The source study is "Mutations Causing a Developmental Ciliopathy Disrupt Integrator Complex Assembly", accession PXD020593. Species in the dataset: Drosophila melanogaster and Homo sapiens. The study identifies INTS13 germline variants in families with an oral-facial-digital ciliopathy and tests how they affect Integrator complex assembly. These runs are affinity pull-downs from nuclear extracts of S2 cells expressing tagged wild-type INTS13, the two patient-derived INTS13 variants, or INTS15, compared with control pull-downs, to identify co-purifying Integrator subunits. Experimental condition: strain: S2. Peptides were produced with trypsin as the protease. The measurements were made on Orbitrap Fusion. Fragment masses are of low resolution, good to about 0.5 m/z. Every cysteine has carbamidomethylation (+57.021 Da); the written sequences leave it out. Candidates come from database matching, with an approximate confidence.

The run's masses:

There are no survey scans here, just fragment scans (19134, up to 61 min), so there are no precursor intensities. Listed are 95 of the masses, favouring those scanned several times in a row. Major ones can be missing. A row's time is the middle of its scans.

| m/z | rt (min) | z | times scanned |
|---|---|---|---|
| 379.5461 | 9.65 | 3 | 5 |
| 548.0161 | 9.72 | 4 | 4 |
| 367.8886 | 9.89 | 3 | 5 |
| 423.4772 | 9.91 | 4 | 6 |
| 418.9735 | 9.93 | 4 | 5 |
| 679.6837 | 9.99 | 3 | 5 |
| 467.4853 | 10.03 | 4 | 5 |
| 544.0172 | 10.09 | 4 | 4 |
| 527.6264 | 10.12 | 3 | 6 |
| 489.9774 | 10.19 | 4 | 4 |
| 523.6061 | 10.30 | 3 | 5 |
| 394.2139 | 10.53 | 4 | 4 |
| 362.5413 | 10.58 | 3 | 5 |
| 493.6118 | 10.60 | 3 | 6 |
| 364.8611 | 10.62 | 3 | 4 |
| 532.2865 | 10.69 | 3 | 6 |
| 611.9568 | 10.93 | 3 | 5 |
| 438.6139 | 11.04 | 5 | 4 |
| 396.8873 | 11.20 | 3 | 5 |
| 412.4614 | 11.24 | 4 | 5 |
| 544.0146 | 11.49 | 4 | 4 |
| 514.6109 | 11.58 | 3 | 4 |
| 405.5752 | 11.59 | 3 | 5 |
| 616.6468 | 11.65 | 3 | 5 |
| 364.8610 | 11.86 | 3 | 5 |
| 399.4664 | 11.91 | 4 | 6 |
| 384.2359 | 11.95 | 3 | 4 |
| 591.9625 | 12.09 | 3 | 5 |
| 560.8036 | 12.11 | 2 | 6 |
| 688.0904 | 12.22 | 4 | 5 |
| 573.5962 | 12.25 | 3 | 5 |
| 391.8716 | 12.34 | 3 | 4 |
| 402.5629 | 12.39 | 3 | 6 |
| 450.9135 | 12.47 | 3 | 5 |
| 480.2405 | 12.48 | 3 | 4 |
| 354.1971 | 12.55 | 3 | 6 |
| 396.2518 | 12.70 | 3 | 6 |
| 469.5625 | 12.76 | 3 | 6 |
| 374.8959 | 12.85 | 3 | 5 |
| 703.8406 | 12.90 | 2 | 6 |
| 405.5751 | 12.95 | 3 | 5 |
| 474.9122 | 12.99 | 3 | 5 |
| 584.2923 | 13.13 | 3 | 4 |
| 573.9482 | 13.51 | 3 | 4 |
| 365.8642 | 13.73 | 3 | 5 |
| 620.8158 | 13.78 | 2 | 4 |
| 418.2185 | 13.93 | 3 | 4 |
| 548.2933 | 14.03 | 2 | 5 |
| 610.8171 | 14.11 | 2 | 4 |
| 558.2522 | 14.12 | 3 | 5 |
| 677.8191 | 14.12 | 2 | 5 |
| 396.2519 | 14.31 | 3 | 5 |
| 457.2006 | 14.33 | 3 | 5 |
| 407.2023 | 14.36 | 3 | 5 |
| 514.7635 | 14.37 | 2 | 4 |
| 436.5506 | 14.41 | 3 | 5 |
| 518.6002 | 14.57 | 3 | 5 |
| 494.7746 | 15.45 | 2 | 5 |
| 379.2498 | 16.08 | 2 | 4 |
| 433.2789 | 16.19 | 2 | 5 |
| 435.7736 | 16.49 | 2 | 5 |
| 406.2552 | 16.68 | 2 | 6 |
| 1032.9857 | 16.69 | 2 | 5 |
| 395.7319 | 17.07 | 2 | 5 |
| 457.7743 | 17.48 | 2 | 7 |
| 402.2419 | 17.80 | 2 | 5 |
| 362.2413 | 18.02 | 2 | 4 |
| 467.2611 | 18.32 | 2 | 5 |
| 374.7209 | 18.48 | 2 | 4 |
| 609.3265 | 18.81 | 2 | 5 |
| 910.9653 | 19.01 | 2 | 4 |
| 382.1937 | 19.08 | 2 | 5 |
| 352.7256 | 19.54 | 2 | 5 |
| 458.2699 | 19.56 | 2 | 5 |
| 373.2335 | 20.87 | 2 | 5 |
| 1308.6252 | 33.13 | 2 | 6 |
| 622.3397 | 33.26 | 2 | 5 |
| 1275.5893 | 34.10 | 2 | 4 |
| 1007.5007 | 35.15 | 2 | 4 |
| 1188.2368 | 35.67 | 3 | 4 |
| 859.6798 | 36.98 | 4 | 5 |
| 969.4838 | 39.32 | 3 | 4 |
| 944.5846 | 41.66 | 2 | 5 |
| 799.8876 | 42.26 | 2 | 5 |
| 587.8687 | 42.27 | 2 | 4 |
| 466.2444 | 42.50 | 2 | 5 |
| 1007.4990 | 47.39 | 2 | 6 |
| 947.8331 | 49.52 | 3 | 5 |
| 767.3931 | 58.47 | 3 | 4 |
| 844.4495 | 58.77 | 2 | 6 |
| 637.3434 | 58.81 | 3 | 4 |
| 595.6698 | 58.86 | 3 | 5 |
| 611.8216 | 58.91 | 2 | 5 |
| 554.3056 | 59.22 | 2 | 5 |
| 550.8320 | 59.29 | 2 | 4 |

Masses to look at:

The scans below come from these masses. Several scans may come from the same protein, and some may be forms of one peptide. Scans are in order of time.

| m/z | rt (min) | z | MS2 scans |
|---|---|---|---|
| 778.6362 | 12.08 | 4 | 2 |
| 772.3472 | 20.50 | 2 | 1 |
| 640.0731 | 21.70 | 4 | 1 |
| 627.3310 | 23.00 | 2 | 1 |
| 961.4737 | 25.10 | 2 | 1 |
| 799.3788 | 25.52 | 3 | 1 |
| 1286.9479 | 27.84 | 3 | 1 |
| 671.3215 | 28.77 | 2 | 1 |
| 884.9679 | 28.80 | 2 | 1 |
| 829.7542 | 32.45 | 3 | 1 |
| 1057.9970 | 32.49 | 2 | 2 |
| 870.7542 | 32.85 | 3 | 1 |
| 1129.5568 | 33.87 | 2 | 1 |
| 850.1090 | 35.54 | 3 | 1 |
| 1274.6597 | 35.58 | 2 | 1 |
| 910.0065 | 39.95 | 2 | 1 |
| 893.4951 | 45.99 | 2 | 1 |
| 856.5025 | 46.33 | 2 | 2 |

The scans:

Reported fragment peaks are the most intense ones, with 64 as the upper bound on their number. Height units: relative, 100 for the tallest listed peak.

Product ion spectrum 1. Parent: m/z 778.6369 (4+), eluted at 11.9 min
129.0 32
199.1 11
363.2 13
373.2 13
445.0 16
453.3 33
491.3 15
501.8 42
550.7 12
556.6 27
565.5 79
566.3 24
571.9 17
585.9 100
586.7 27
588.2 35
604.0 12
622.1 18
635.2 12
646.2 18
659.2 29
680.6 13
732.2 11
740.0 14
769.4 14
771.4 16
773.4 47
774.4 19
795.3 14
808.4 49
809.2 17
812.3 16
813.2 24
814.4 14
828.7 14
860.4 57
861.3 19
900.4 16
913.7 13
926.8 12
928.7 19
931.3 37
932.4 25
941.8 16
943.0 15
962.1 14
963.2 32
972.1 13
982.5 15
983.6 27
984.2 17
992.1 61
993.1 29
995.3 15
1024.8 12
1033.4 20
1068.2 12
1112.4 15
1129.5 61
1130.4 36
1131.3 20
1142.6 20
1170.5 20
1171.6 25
Peak identities:
373.2	y3 +PTR
588.2	y5 +NT
659.2	y6 +A
860.4	y8 +SN
931.3	y9 +A
1129.5	y11 +PT
808.4	b7
453.3	b8²⁺ +P
501.8	b9²⁺ +P
585.9	b11²⁺ +PA
812.3	b16²⁺
992.1	b21²⁺
1112.4	y11-NH3
1142.6	a11
773.4	y17²⁺ or y7
1170.5	b11 or b25²⁺
809.2	b7+i
861.3	y8+i
932.4	y9+i
1130.4	y11+i
Top hit: NKPRPSQPPPAPPSN(deam)GSGGGTPTASNANTPTR 85%
Source protein: Wiskott-Aldrich syndrome protein family member (SCAR, F2FB81)

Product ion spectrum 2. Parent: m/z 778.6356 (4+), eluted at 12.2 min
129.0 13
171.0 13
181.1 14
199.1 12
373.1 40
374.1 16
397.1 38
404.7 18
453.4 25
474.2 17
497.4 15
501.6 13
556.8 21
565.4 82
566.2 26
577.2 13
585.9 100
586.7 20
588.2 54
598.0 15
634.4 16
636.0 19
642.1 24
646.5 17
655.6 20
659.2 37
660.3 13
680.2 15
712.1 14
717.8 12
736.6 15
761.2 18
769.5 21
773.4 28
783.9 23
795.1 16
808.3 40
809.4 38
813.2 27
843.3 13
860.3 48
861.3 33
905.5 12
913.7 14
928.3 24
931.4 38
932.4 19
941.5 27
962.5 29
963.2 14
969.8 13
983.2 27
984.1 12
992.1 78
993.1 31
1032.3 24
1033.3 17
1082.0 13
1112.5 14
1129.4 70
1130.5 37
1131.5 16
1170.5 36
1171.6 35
The same precursor as scan 1 and at about the same time. Recurring here: scan 1's b11²⁺, b21²⁺, y3, y5, y6, y8, y9 and y11.
Peak identities:
373.1	y3 +PTR
474.2	y4 +T
588.2	y5 +N
659.2	y6 +A
860.3	y8 +SN
931.4	y9 +A
1032.3	y10 +T
1129.4	y11 +P
680.2	b6
808.3	b7 +Q
404.7	b7²⁺
905.5	b8 +P
453.4	b8²⁺
501.6	b9²⁺ +P
1170.5	b11 +PA
585.9	b11²⁺
634.4	b12²⁺ +P
783.9	b15²⁺ +PSN(deam)
941.5	b20²⁺
992.1	b21²⁺ +T
843.3	y8-NH3
962.5	y21-H2O²⁺
1082.0	b23-H2O²⁺
773.4	y17²⁺ or y7
660.3	y6+i
861.3	y8+i
932.4	y9+i
1033.3	y10+i
1130.5	y11+i
Top hit: NKPRPSQPPPAPPSN(deam)GSGGGTPTASNANTPTR 90%
Source protein: Wiskott-Aldrich syndrome protein family member (SCAR, F2FB81)

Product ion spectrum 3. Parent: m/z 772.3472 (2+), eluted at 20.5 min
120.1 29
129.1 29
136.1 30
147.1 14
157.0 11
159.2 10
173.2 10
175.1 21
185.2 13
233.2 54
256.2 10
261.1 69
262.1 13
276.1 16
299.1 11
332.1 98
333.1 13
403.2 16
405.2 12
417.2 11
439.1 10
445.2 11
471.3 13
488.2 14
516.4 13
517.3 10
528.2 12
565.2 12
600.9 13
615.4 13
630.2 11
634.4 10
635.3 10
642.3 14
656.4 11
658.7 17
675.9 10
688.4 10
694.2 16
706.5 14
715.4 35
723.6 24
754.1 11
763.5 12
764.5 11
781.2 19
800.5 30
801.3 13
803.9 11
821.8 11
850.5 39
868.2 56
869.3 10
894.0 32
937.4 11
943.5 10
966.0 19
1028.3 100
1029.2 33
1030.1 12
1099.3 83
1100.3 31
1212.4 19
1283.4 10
Peak identities:
175.1	y1 +R
276.1	y2 +T
405.2	y3 +E
565.2	y4 +C
694.2	y5 +E
781.2	y6 +S
868.2	y7 +S
1028.3	y8 +C
1099.3	y9 +A
1212.4	y10 +L
1283.4	y11 +A
642.3	y11²⁺
261.1	b2 +LF
332.1	b3 +A
445.2	b4 +L
516.4	b5 +A
850.5	b8 +CSS
157.0	y1-H2O
233.2	a2
417.2	a4
488.2	a5
763.5	p-H2O²⁺
120.1	imm(F)
869.3	y7+i
1029.2	y8+i
1100.3	y9+i
Top hit: LFALACSSECETR 99%
Source protein: Chromosome transmission fidelity 4 (Ctf4, Q494K2)

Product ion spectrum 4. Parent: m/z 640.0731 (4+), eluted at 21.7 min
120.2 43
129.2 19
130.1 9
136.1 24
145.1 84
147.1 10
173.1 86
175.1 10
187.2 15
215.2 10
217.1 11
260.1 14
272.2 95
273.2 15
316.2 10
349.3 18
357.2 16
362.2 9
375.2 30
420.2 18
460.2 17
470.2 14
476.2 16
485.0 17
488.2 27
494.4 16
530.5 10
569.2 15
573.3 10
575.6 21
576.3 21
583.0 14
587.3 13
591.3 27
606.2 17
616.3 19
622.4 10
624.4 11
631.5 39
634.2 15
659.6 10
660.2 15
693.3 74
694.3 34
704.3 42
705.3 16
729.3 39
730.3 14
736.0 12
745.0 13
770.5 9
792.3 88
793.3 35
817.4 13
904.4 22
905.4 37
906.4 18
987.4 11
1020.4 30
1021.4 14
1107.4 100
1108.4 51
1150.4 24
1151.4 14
Peak identities:
147.1	y1 +K
362.2	y4 +GTG
476.2	y5 +N
591.3	y6 +D
704.3	y7 +I
817.4	y8 +I
904.4	y9 +S
987.4	b9
494.4	b9²⁺
1150.4	b10 +Y
624.4	b11²⁺ +P
660.2	b12²⁺ +A
573.3	y6-H2O
120.2	imm(F)
136.1	imm(Y)
705.3	y7+i
1151.4	b10+i
Top hit: AVHVLHNSEYPASTFSIIDNGTGK 99%
Source protein: Mediator of RNA polymerase II transcription subunit 20 (MED20, P91641)

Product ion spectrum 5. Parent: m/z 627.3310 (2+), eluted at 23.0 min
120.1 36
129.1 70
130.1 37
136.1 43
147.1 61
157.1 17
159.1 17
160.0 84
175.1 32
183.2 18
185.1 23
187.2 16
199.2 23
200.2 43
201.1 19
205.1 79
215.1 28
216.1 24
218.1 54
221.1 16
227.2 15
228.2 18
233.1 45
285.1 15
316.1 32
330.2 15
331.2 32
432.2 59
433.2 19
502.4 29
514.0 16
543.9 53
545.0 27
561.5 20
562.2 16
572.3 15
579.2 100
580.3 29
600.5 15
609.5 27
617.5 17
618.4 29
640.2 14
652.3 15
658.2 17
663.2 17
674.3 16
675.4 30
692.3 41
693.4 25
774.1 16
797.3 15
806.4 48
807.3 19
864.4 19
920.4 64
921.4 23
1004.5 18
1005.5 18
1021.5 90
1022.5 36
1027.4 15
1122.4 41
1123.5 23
Peak identities:
147.1	y1 +K
218.1	y2 +A
331.2	y3 +I
432.2	y4 +T
579.2	y5 +F
692.3	y6 +I
806.4	y7 +N
920.4	y8 +N
1021.5	y9 +T
1122.4	y10 +T
233.1	b2 +MT
674.3	y6-H2O
1004.5	y9-NH3
215.1	b2-H2O
316.1	b3-H2O
658.2	b6-NH3
205.1	a2
562.2	b5 or y5-NH3
675.4	b6 or y6-NH3
618.4	p-H2O²⁺
120.1	imm(F)
433.2	y4+i
580.3	y5+i
807.3	y7+i
921.4	y8+i
1022.5	y9+i
1123.5	y10+i
Top hit: MTTNNIFTIAK 99%
Source protein: AP complex subunit beta (AP-1-2beta, Q24253)

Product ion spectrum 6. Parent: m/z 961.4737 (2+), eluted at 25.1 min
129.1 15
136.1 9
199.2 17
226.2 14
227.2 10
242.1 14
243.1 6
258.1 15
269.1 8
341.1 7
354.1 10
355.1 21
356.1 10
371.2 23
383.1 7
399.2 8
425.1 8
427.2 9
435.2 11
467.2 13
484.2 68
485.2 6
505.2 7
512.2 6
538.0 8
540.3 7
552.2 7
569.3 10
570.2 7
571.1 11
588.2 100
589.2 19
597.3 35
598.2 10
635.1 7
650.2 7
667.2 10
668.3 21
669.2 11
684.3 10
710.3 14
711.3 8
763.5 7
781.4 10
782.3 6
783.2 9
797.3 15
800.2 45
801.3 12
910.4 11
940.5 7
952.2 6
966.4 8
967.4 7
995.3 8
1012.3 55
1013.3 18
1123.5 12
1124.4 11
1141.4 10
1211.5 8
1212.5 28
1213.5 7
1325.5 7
Peak identities:
588.2	y5
800.2	y7 +PD
1012.3	y9 +PD
1141.4	y10 +E
1212.5	y11 +A
1325.5	y12 +L
355.1	b3 +IIQ
484.2	b4 +E
597.3	b5 +I
710.3	b6 +L
781.4	b7 +A
910.4	b8 +E
783.2	y7-NH3
995.3	y9-NH3
467.2	b4-NH3
763.5	b7-H2O
199.2	a2
569.3	a5
571.1	y5-NH3 or y10²⁺
485.2	b4+i
589.2	y5+i
598.2	b5+i
711.3	b6+i
801.3	y7+i
1013.3	y9+i
1213.5	y11+i
Top hit: IIQEILAEPDPDPKDND 99%
Source protein: GEO08928p1 (Irbp18, Q9VTE8)

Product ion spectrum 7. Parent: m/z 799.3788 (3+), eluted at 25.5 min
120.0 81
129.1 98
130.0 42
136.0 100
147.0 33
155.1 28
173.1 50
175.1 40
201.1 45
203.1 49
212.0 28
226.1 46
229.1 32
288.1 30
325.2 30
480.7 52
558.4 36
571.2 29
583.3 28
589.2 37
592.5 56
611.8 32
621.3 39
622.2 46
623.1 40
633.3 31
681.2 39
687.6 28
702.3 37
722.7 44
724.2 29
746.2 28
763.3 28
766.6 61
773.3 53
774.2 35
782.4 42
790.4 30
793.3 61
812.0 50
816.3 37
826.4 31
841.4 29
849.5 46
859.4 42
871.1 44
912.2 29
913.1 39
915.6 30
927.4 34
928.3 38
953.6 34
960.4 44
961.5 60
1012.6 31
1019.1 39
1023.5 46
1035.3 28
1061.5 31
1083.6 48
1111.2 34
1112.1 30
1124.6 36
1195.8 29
Peak identities: no ion series assigned
Top hit: none found

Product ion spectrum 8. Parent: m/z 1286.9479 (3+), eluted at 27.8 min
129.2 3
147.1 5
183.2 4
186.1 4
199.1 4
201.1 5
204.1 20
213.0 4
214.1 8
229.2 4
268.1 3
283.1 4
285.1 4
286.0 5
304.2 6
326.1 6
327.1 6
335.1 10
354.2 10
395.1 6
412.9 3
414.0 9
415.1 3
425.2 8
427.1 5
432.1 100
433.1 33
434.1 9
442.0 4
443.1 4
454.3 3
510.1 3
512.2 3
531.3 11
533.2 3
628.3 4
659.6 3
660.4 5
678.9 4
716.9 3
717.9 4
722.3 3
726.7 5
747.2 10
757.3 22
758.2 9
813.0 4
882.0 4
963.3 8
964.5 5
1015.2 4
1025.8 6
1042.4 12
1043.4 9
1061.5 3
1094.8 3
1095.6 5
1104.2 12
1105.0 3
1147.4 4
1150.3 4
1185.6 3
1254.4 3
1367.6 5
Peak identities:
147.1	y1 +K
204.1	y2 +G
335.1	y3 +M
432.1	y4 +P
531.3	y5 +V
660.4	y6 +E
747.2	y7 +S
963.3	y9 +SE
1147.4	y21²⁺
214.1	b3 +AAA
285.1	b4 +A
443.1	b6 +SA
757.3	b9 +ASR
1042.4	b12 +PST
1254.4	b14 +PD
1367.6	b15 +I
414.0	y4-H2O
354.2	b5-H2O
425.2	b6-H2O
1104.2	b23²⁺ or y20²⁺
433.1	y4+i
758.2	b9+i
964.5	y9+i
1043.4	b12+i
Top hit: AAAASAASRPSTPDITPSPLDTQENIFGESESEVPMGK 90%
Source protein: Chromosome transmission fidelity 4 (Ctf4, Q494K2)

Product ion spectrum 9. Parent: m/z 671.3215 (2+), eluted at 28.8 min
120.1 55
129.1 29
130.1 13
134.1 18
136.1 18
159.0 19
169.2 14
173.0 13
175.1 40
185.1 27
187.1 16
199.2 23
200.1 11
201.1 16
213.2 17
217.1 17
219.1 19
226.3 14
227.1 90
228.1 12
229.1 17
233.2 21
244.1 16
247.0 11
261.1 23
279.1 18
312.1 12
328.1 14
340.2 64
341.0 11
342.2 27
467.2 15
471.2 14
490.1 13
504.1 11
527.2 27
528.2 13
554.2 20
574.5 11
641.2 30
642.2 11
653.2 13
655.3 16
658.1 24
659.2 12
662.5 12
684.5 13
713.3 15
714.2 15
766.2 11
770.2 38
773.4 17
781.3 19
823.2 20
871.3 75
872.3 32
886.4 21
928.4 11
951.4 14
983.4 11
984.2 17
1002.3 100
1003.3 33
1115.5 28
Peak identities:
175.1	y1 +R
467.2	y3 +YE
554.2	y4 +S
641.2	y5 +S
770.2	y6 +E
871.3	y7 +T
1002.3	y8 +M
1115.5	y9 +I
227.1	b2 +(ac)-AI
340.2	b3 +I
471.2	b4 +M
199.2	a2
312.1	a3 or y5-H2O²⁺
662.5	p-H2O²⁺
136.1	imm(Y)
642.2	y5+i
872.3	y7+i
1003.3	y8+i
Top hit: (ac)-AIIMTESSYER 99%
Source protein: Kinetochore protein Spc25 (Spc25, Q9V3V7)

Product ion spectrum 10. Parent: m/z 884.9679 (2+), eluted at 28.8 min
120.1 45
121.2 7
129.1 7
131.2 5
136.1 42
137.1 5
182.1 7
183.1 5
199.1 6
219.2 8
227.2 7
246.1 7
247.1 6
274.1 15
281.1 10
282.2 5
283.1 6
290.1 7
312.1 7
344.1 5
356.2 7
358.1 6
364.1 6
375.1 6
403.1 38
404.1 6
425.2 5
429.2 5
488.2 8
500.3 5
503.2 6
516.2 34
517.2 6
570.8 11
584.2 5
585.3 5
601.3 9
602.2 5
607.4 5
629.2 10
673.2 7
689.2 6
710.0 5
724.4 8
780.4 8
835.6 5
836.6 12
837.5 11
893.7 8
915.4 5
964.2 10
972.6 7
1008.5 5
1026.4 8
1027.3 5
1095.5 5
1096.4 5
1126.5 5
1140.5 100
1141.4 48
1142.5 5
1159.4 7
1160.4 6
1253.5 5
Peak identities:
503.2	y4
602.2	y5 +V
673.2	y6 +A
915.4	y8 +LE
1140.5	y10 +PQ
570.8	y10²⁺
274.1	b2 +LC
403.1	b3 +E
516.2	b4 +L
629.2	b5 +L
358.1	y3-NH3
584.2	y5-H2O
1026.4	y9-NH3
488.2	a4
601.3	a5
404.1	b3+i
517.2	b4+i
1027.3	y9-NH3+i
1141.4	y10+i
Top hit: LCELLPQLEAVQEAR 99%
Source protein: Chromosome transmission fidelity 4 (Ctf4, Q494K2)

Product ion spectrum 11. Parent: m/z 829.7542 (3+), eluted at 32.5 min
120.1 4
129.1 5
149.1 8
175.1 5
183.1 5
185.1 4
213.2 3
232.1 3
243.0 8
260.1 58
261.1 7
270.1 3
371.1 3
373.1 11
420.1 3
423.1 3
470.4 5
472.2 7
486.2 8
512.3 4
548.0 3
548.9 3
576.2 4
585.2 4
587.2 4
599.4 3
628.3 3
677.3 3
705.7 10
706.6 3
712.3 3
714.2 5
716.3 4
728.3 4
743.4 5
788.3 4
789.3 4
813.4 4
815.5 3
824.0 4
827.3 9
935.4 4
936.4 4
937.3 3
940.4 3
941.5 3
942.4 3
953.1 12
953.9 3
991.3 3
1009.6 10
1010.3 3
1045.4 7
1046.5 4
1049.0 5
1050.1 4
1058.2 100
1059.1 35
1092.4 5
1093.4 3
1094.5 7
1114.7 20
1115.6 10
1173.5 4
Peak identities:
175.1	y1 +R
472.2	y4 +ALL
716.3	y6 +ED
1045.4	y9 +SEL
1173.5	y10 +K
815.5	y14²⁺
953.1	y16²⁺ +CD
1009.6	y17²⁺ +L
1058.2	y18²⁺ +P
705.7	y18³⁺
1114.7	y19²⁺ +I
260.1	b2 +MQ
373.1	b3 +I
743.4	b6 +PLC
270.1	y2-H2O
243.0	b2-NH3
232.1	a2
1046.5	y9+i
Top hit: MQIPLCDVEVEKSELEDALLR 99%
Source protein: Chromosome transmission fidelity 4 (Ctf4, Q494K2)

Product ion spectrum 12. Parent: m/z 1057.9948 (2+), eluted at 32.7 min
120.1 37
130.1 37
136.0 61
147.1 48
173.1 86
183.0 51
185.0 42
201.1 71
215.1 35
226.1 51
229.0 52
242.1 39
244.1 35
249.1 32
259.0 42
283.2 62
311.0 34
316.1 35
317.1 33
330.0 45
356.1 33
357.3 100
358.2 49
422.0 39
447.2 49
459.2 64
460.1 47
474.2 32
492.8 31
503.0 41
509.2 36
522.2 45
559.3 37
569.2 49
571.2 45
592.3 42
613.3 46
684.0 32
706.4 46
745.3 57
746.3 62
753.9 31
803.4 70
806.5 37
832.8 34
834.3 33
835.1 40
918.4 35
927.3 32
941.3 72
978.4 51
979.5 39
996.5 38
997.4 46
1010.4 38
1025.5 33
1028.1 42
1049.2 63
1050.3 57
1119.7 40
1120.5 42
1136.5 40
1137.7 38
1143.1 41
Peak identities: no ion series assigned
Top hit: unknown

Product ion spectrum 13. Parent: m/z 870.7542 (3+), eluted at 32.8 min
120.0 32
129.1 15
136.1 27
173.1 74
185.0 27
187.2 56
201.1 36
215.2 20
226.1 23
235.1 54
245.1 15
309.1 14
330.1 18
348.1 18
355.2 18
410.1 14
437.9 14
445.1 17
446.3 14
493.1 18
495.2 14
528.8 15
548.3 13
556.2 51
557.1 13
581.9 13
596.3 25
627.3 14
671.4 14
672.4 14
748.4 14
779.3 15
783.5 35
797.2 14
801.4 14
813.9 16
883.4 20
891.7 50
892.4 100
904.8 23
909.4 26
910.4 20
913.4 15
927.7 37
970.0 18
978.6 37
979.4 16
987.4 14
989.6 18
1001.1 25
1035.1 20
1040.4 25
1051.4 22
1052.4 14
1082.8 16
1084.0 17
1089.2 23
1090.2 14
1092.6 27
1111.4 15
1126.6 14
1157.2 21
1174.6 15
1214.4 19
Peak identities:
355.2	y3 +HAK
596.3	y5 +QL
909.4	y8 +GQQ
1040.4	y9 +M
1111.4	y10 +A
556.2	y10²⁺
779.3	y14²⁺
892.4	y16²⁺ +PQ
927.7	y17²⁺ +A
1001.1	y18²⁺ +F
1082.8	y19²⁺ +Y
1174.6	y21²⁺ +PS
783.5	y21³⁺
129.1	y1-H2O
201.1	y2-NH3
245.1	b2-H2O
235.1	a2
120.0	imm(F)
136.1	imm(Y)
Top hit: DFPSYFAPQTIMTAMGQQQLHAK 99%
Source protein: Mediator of RNA polymerase II transcription subunit 20 (MED20, P91641)

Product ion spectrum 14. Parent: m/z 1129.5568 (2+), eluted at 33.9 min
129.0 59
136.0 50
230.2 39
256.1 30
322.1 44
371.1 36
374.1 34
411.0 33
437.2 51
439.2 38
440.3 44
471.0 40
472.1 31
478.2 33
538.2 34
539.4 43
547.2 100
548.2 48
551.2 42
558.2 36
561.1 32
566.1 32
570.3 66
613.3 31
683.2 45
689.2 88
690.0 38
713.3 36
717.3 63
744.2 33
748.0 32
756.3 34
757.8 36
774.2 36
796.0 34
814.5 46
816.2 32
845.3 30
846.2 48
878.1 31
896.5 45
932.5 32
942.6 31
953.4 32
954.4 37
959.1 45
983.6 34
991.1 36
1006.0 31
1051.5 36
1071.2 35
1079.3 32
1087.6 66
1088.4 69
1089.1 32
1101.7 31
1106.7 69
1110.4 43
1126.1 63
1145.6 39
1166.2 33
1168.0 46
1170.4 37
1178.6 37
Peak identities:
547.2	y5
717.3	y7 +GL
846.2	y8 +E
1106.7	y10 +FL
322.1	b3 +TGY
136.0	imm(Y)
548.2	y5+i
Top hit: TGYFNPSNTVAFLEGLPSSTR 90%
Source protein: Activated Cdc42 kinase-like (Ack-like, Q9I7F7)

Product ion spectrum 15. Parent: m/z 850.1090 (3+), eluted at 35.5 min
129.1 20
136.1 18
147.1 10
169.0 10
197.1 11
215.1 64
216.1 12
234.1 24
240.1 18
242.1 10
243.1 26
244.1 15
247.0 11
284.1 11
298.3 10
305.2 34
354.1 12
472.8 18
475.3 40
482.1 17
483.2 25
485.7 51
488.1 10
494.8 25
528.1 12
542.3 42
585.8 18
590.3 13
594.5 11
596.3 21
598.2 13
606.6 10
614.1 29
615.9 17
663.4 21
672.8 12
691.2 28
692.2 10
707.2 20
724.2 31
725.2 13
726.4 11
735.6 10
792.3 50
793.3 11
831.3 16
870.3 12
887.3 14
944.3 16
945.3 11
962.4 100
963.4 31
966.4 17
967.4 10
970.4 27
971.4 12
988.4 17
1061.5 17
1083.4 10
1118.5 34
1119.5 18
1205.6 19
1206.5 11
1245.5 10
Peak identities:
147.1	y1 +K
234.1	y2 +S
305.2	y3 +A
475.3	y5 +GI
590.3	y6 +D
691.2	y7 +T
792.3	y8 +T
962.4	y10 +IG
1061.5	y11 +V
1118.5	y12 +G
1205.6	y13 +S
243.1	b2 +EI
596.3	b6
966.4	b9 +ELQ
672.8	b12²⁺ +YTL
129.1	y1-H2O
831.3	y9-H2O
663.4	b12-H2O²⁺
735.6	b14-H2O²⁺
215.1	a2
136.1	imm(Y)
692.2	y7+i
793.3	y8+i
963.4	y10+i
967.4	b9+i
1119.5	y12+i
1206.5	y13+i
Top hit: EIPAANELQYTLSGVIGTTDGIASK 99%
Source protein: AP complex subunit beta (AP-1-2beta, Q24253)

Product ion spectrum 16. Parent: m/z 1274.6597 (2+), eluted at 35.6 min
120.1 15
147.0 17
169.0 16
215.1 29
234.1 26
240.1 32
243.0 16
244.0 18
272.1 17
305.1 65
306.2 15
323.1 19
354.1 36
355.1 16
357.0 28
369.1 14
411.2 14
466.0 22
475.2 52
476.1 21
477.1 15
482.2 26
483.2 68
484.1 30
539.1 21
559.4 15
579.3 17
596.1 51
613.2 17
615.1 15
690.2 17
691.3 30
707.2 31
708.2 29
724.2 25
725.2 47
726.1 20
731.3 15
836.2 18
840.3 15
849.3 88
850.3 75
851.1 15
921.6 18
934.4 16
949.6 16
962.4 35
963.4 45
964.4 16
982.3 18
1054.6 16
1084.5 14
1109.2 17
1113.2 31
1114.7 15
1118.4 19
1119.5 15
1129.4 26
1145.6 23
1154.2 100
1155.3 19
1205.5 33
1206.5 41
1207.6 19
The same neutral mass as scan 15, at another charge and at about the same time. Recurring here: that scan's y1, y2, y3, y5, y7, y10, y12 and y13.
Peak identities:
147.0	y1 +K
234.1	y2 +S
305.1	y3 +A
475.2	y5 +GI
691.3	y7 +TD
849.3	y9 +GT
962.4	y10 +I
1118.4	y12 +GV
1205.5	y13 +S
243.0	b2 +EI
411.2	b4 +PA
482.2	b5 +A
596.1	b6 +N
725.2	b7 +E
1129.4	b10 +LQY
707.2	b7-H2O
215.1	a2
476.1	y5+i
726.1	b7+i
1119.5	y12+i
Top hit: EIPAANELQYTLSGVIGTTDGIASK 99%
Source protein: AP complex subunit beta (AP-1-2beta, Q24253)

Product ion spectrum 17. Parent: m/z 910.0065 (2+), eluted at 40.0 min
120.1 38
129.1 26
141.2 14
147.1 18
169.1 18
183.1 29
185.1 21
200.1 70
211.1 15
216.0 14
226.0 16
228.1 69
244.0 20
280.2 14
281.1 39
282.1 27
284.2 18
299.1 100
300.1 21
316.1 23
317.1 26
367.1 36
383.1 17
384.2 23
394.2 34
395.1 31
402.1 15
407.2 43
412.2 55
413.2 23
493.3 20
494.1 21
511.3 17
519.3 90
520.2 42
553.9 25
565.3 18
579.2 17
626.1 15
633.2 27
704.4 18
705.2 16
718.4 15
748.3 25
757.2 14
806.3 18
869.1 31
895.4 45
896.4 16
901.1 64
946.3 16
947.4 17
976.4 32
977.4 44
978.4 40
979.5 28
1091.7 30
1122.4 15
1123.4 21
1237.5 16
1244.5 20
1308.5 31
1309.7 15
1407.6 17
Peak identities:
147.1	y1 +K
407.2	y3 +M(ox)L
633.2	y5 +LL
748.3	y6 +D
895.4	y7 +F
1122.4	y9 +NI
1237.5	y10 +D
1308.5	y11 +A
1407.6	y12 +V
704.4	y12²⁺
228.1	b2 +QV
299.1	b3 +A
412.2	b4 +I
511.3	b5 +V
129.1	y1-H2O
211.1	b2-NH3
281.1	b3-H2O
394.2	b4-H2O
493.3	b5-H2O
494.1	b5-NH3
565.3	b6-NH3
200.1	a2
384.2	a4
901.1	p-H2O²⁺
120.1	imm(F)
896.4	y7+i
1309.7	y11+i
Top hit: QVAIVADNIFDLLM(ox)LK 99%
Source protein: Mediator of RNA polymerase II transcription subunit 20 (MED20, P91641)

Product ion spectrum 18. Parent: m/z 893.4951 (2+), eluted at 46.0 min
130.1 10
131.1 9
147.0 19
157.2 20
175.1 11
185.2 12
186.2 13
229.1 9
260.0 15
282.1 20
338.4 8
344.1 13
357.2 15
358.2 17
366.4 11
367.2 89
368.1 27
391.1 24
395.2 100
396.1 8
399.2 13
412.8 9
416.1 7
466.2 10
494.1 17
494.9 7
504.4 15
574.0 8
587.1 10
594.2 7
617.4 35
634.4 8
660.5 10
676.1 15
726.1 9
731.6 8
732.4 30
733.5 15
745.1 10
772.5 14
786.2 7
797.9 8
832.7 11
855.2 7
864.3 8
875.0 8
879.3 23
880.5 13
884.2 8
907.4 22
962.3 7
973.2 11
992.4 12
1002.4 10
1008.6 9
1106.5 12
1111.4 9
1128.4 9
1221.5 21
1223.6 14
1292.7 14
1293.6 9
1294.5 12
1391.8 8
Peak identities:
147.0	y1 +K
260.0	y2 +L
391.1	y3 +M
504.4	y4 +L
617.4	y5 +L
732.4	y6 +D
879.3	y7 +F
992.4	y8 +I
1106.5	y9 +N
1221.5	y10 +D
1292.7	y11 +A
1391.8	y12 +V
282.1	b3 +(pyro)-QVA
395.2	b4 +I
494.1	b5 +V
907.4	b9
130.1	y1-NH3
367.2	a4
466.2	a5
396.1	b4+i
494.9	b5+i
733.5	y6+i
880.5	y7+i
1293.6	y11+i
Top hit: (pyro)-QVAIVADNIFDLLMLK 99%
Source protein: Mediator of RNA polymerase II transcription subunit 20 (MED20, P91641)

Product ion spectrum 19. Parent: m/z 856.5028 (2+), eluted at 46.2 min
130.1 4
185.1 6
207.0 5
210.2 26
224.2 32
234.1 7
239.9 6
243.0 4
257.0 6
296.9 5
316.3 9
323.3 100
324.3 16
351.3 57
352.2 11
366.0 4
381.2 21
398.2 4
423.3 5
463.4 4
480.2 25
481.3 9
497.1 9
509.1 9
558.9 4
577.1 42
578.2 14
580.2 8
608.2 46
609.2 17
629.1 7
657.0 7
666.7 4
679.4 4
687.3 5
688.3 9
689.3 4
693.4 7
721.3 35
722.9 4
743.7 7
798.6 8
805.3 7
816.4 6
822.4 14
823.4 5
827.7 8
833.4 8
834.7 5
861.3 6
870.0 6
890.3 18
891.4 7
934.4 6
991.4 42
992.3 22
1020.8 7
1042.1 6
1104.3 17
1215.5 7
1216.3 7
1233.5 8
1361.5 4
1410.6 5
Peak identities:
608.2	y5
721.3	y6 +L
822.4	y7 +T
890.3	b8
991.4	b9 +T
1104.3	b10 +L
805.3	y7-NH3
609.2	y5+i
823.4	y7+i
891.4	b8+i
992.3	b9+i
Top hit: SVSILVYKTLNTVFK 40%; else LGYFLALTGFRLKGR 20%
Source protein: Slowpoke binding protein, isoform J (Slob, M9PB66), if the peptide is right

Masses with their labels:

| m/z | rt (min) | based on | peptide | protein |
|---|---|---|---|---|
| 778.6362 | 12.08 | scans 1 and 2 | NKPRPSQPPPAPPSN(deam)GSGGGTPTASNANTPTR | SCAR |
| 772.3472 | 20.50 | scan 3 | LFALACSSECETR | Ctf4 |
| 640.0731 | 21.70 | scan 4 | AVHVLHNSEYPASTFSIIDNGTGK | MED20 |
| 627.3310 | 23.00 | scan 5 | MTTNNIFTIAK | AP-1-2beta |
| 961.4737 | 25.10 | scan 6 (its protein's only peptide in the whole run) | IIQEILAEPDPDPKDND | Irbp18 (rests on one peptide) |
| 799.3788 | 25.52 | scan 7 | no label | - |
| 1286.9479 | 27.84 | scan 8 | AAAASAASRPSTPDITPSPLDTQENIFGESESEVPMGK | Ctf4 |
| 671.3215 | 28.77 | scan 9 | (ac)-AIIMTESSYER | Spc25 |
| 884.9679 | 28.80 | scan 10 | LCELLPQLEAVQEAR | Ctf4 |
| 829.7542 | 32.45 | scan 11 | MQIPLCDVEVEKSELEDALLR | Ctf4 |
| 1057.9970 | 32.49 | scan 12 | no label | - |
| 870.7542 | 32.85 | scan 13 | DFPSYFAPQTIMTAMGQQQLHAK | MED20 |
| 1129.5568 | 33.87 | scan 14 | TGYFNPSNTVAFLEGLPSSTR | Ack-like |
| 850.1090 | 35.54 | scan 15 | EIPAANELQYTLSGVIGTTDGIASK | AP-1-2beta |
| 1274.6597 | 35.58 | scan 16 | EIPAANELQYTLSGVIGTTDGIASK | AP-1-2beta |
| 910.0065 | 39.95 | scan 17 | QVAIVADNIFDLLM(ox)LK | MED20 |
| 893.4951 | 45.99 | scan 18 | (pyro)-QVAIVADNIFDLLMLK | MED20 |
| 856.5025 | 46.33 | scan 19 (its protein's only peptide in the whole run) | SVSILVYKTLNTVFK (only a guess) | Slob, if the peptide is right (rests on one peptide) |

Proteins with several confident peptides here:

- Scans 3, 8, 10 and 11: 4 peptides of Chromosome transmission fidelity 4 (Ctf4, Q494K2). These scans cover residues 666-686, 706-718, 751-765 and 821-858 of its 895 residues.
- Scans 4, 13, 17 and 18: 3 peptides of Mediator of RNA polymerase II transcription subunit 20 (MED20, P91641). These scans cover residues 60-99 and 174-196 of its 252 residues.
- Scans 5, 15 and 16: 2 peptides of AP complex subunit beta (AP-1-2beta, Q24253). These scans cover residues 826-861 of its 921 residues.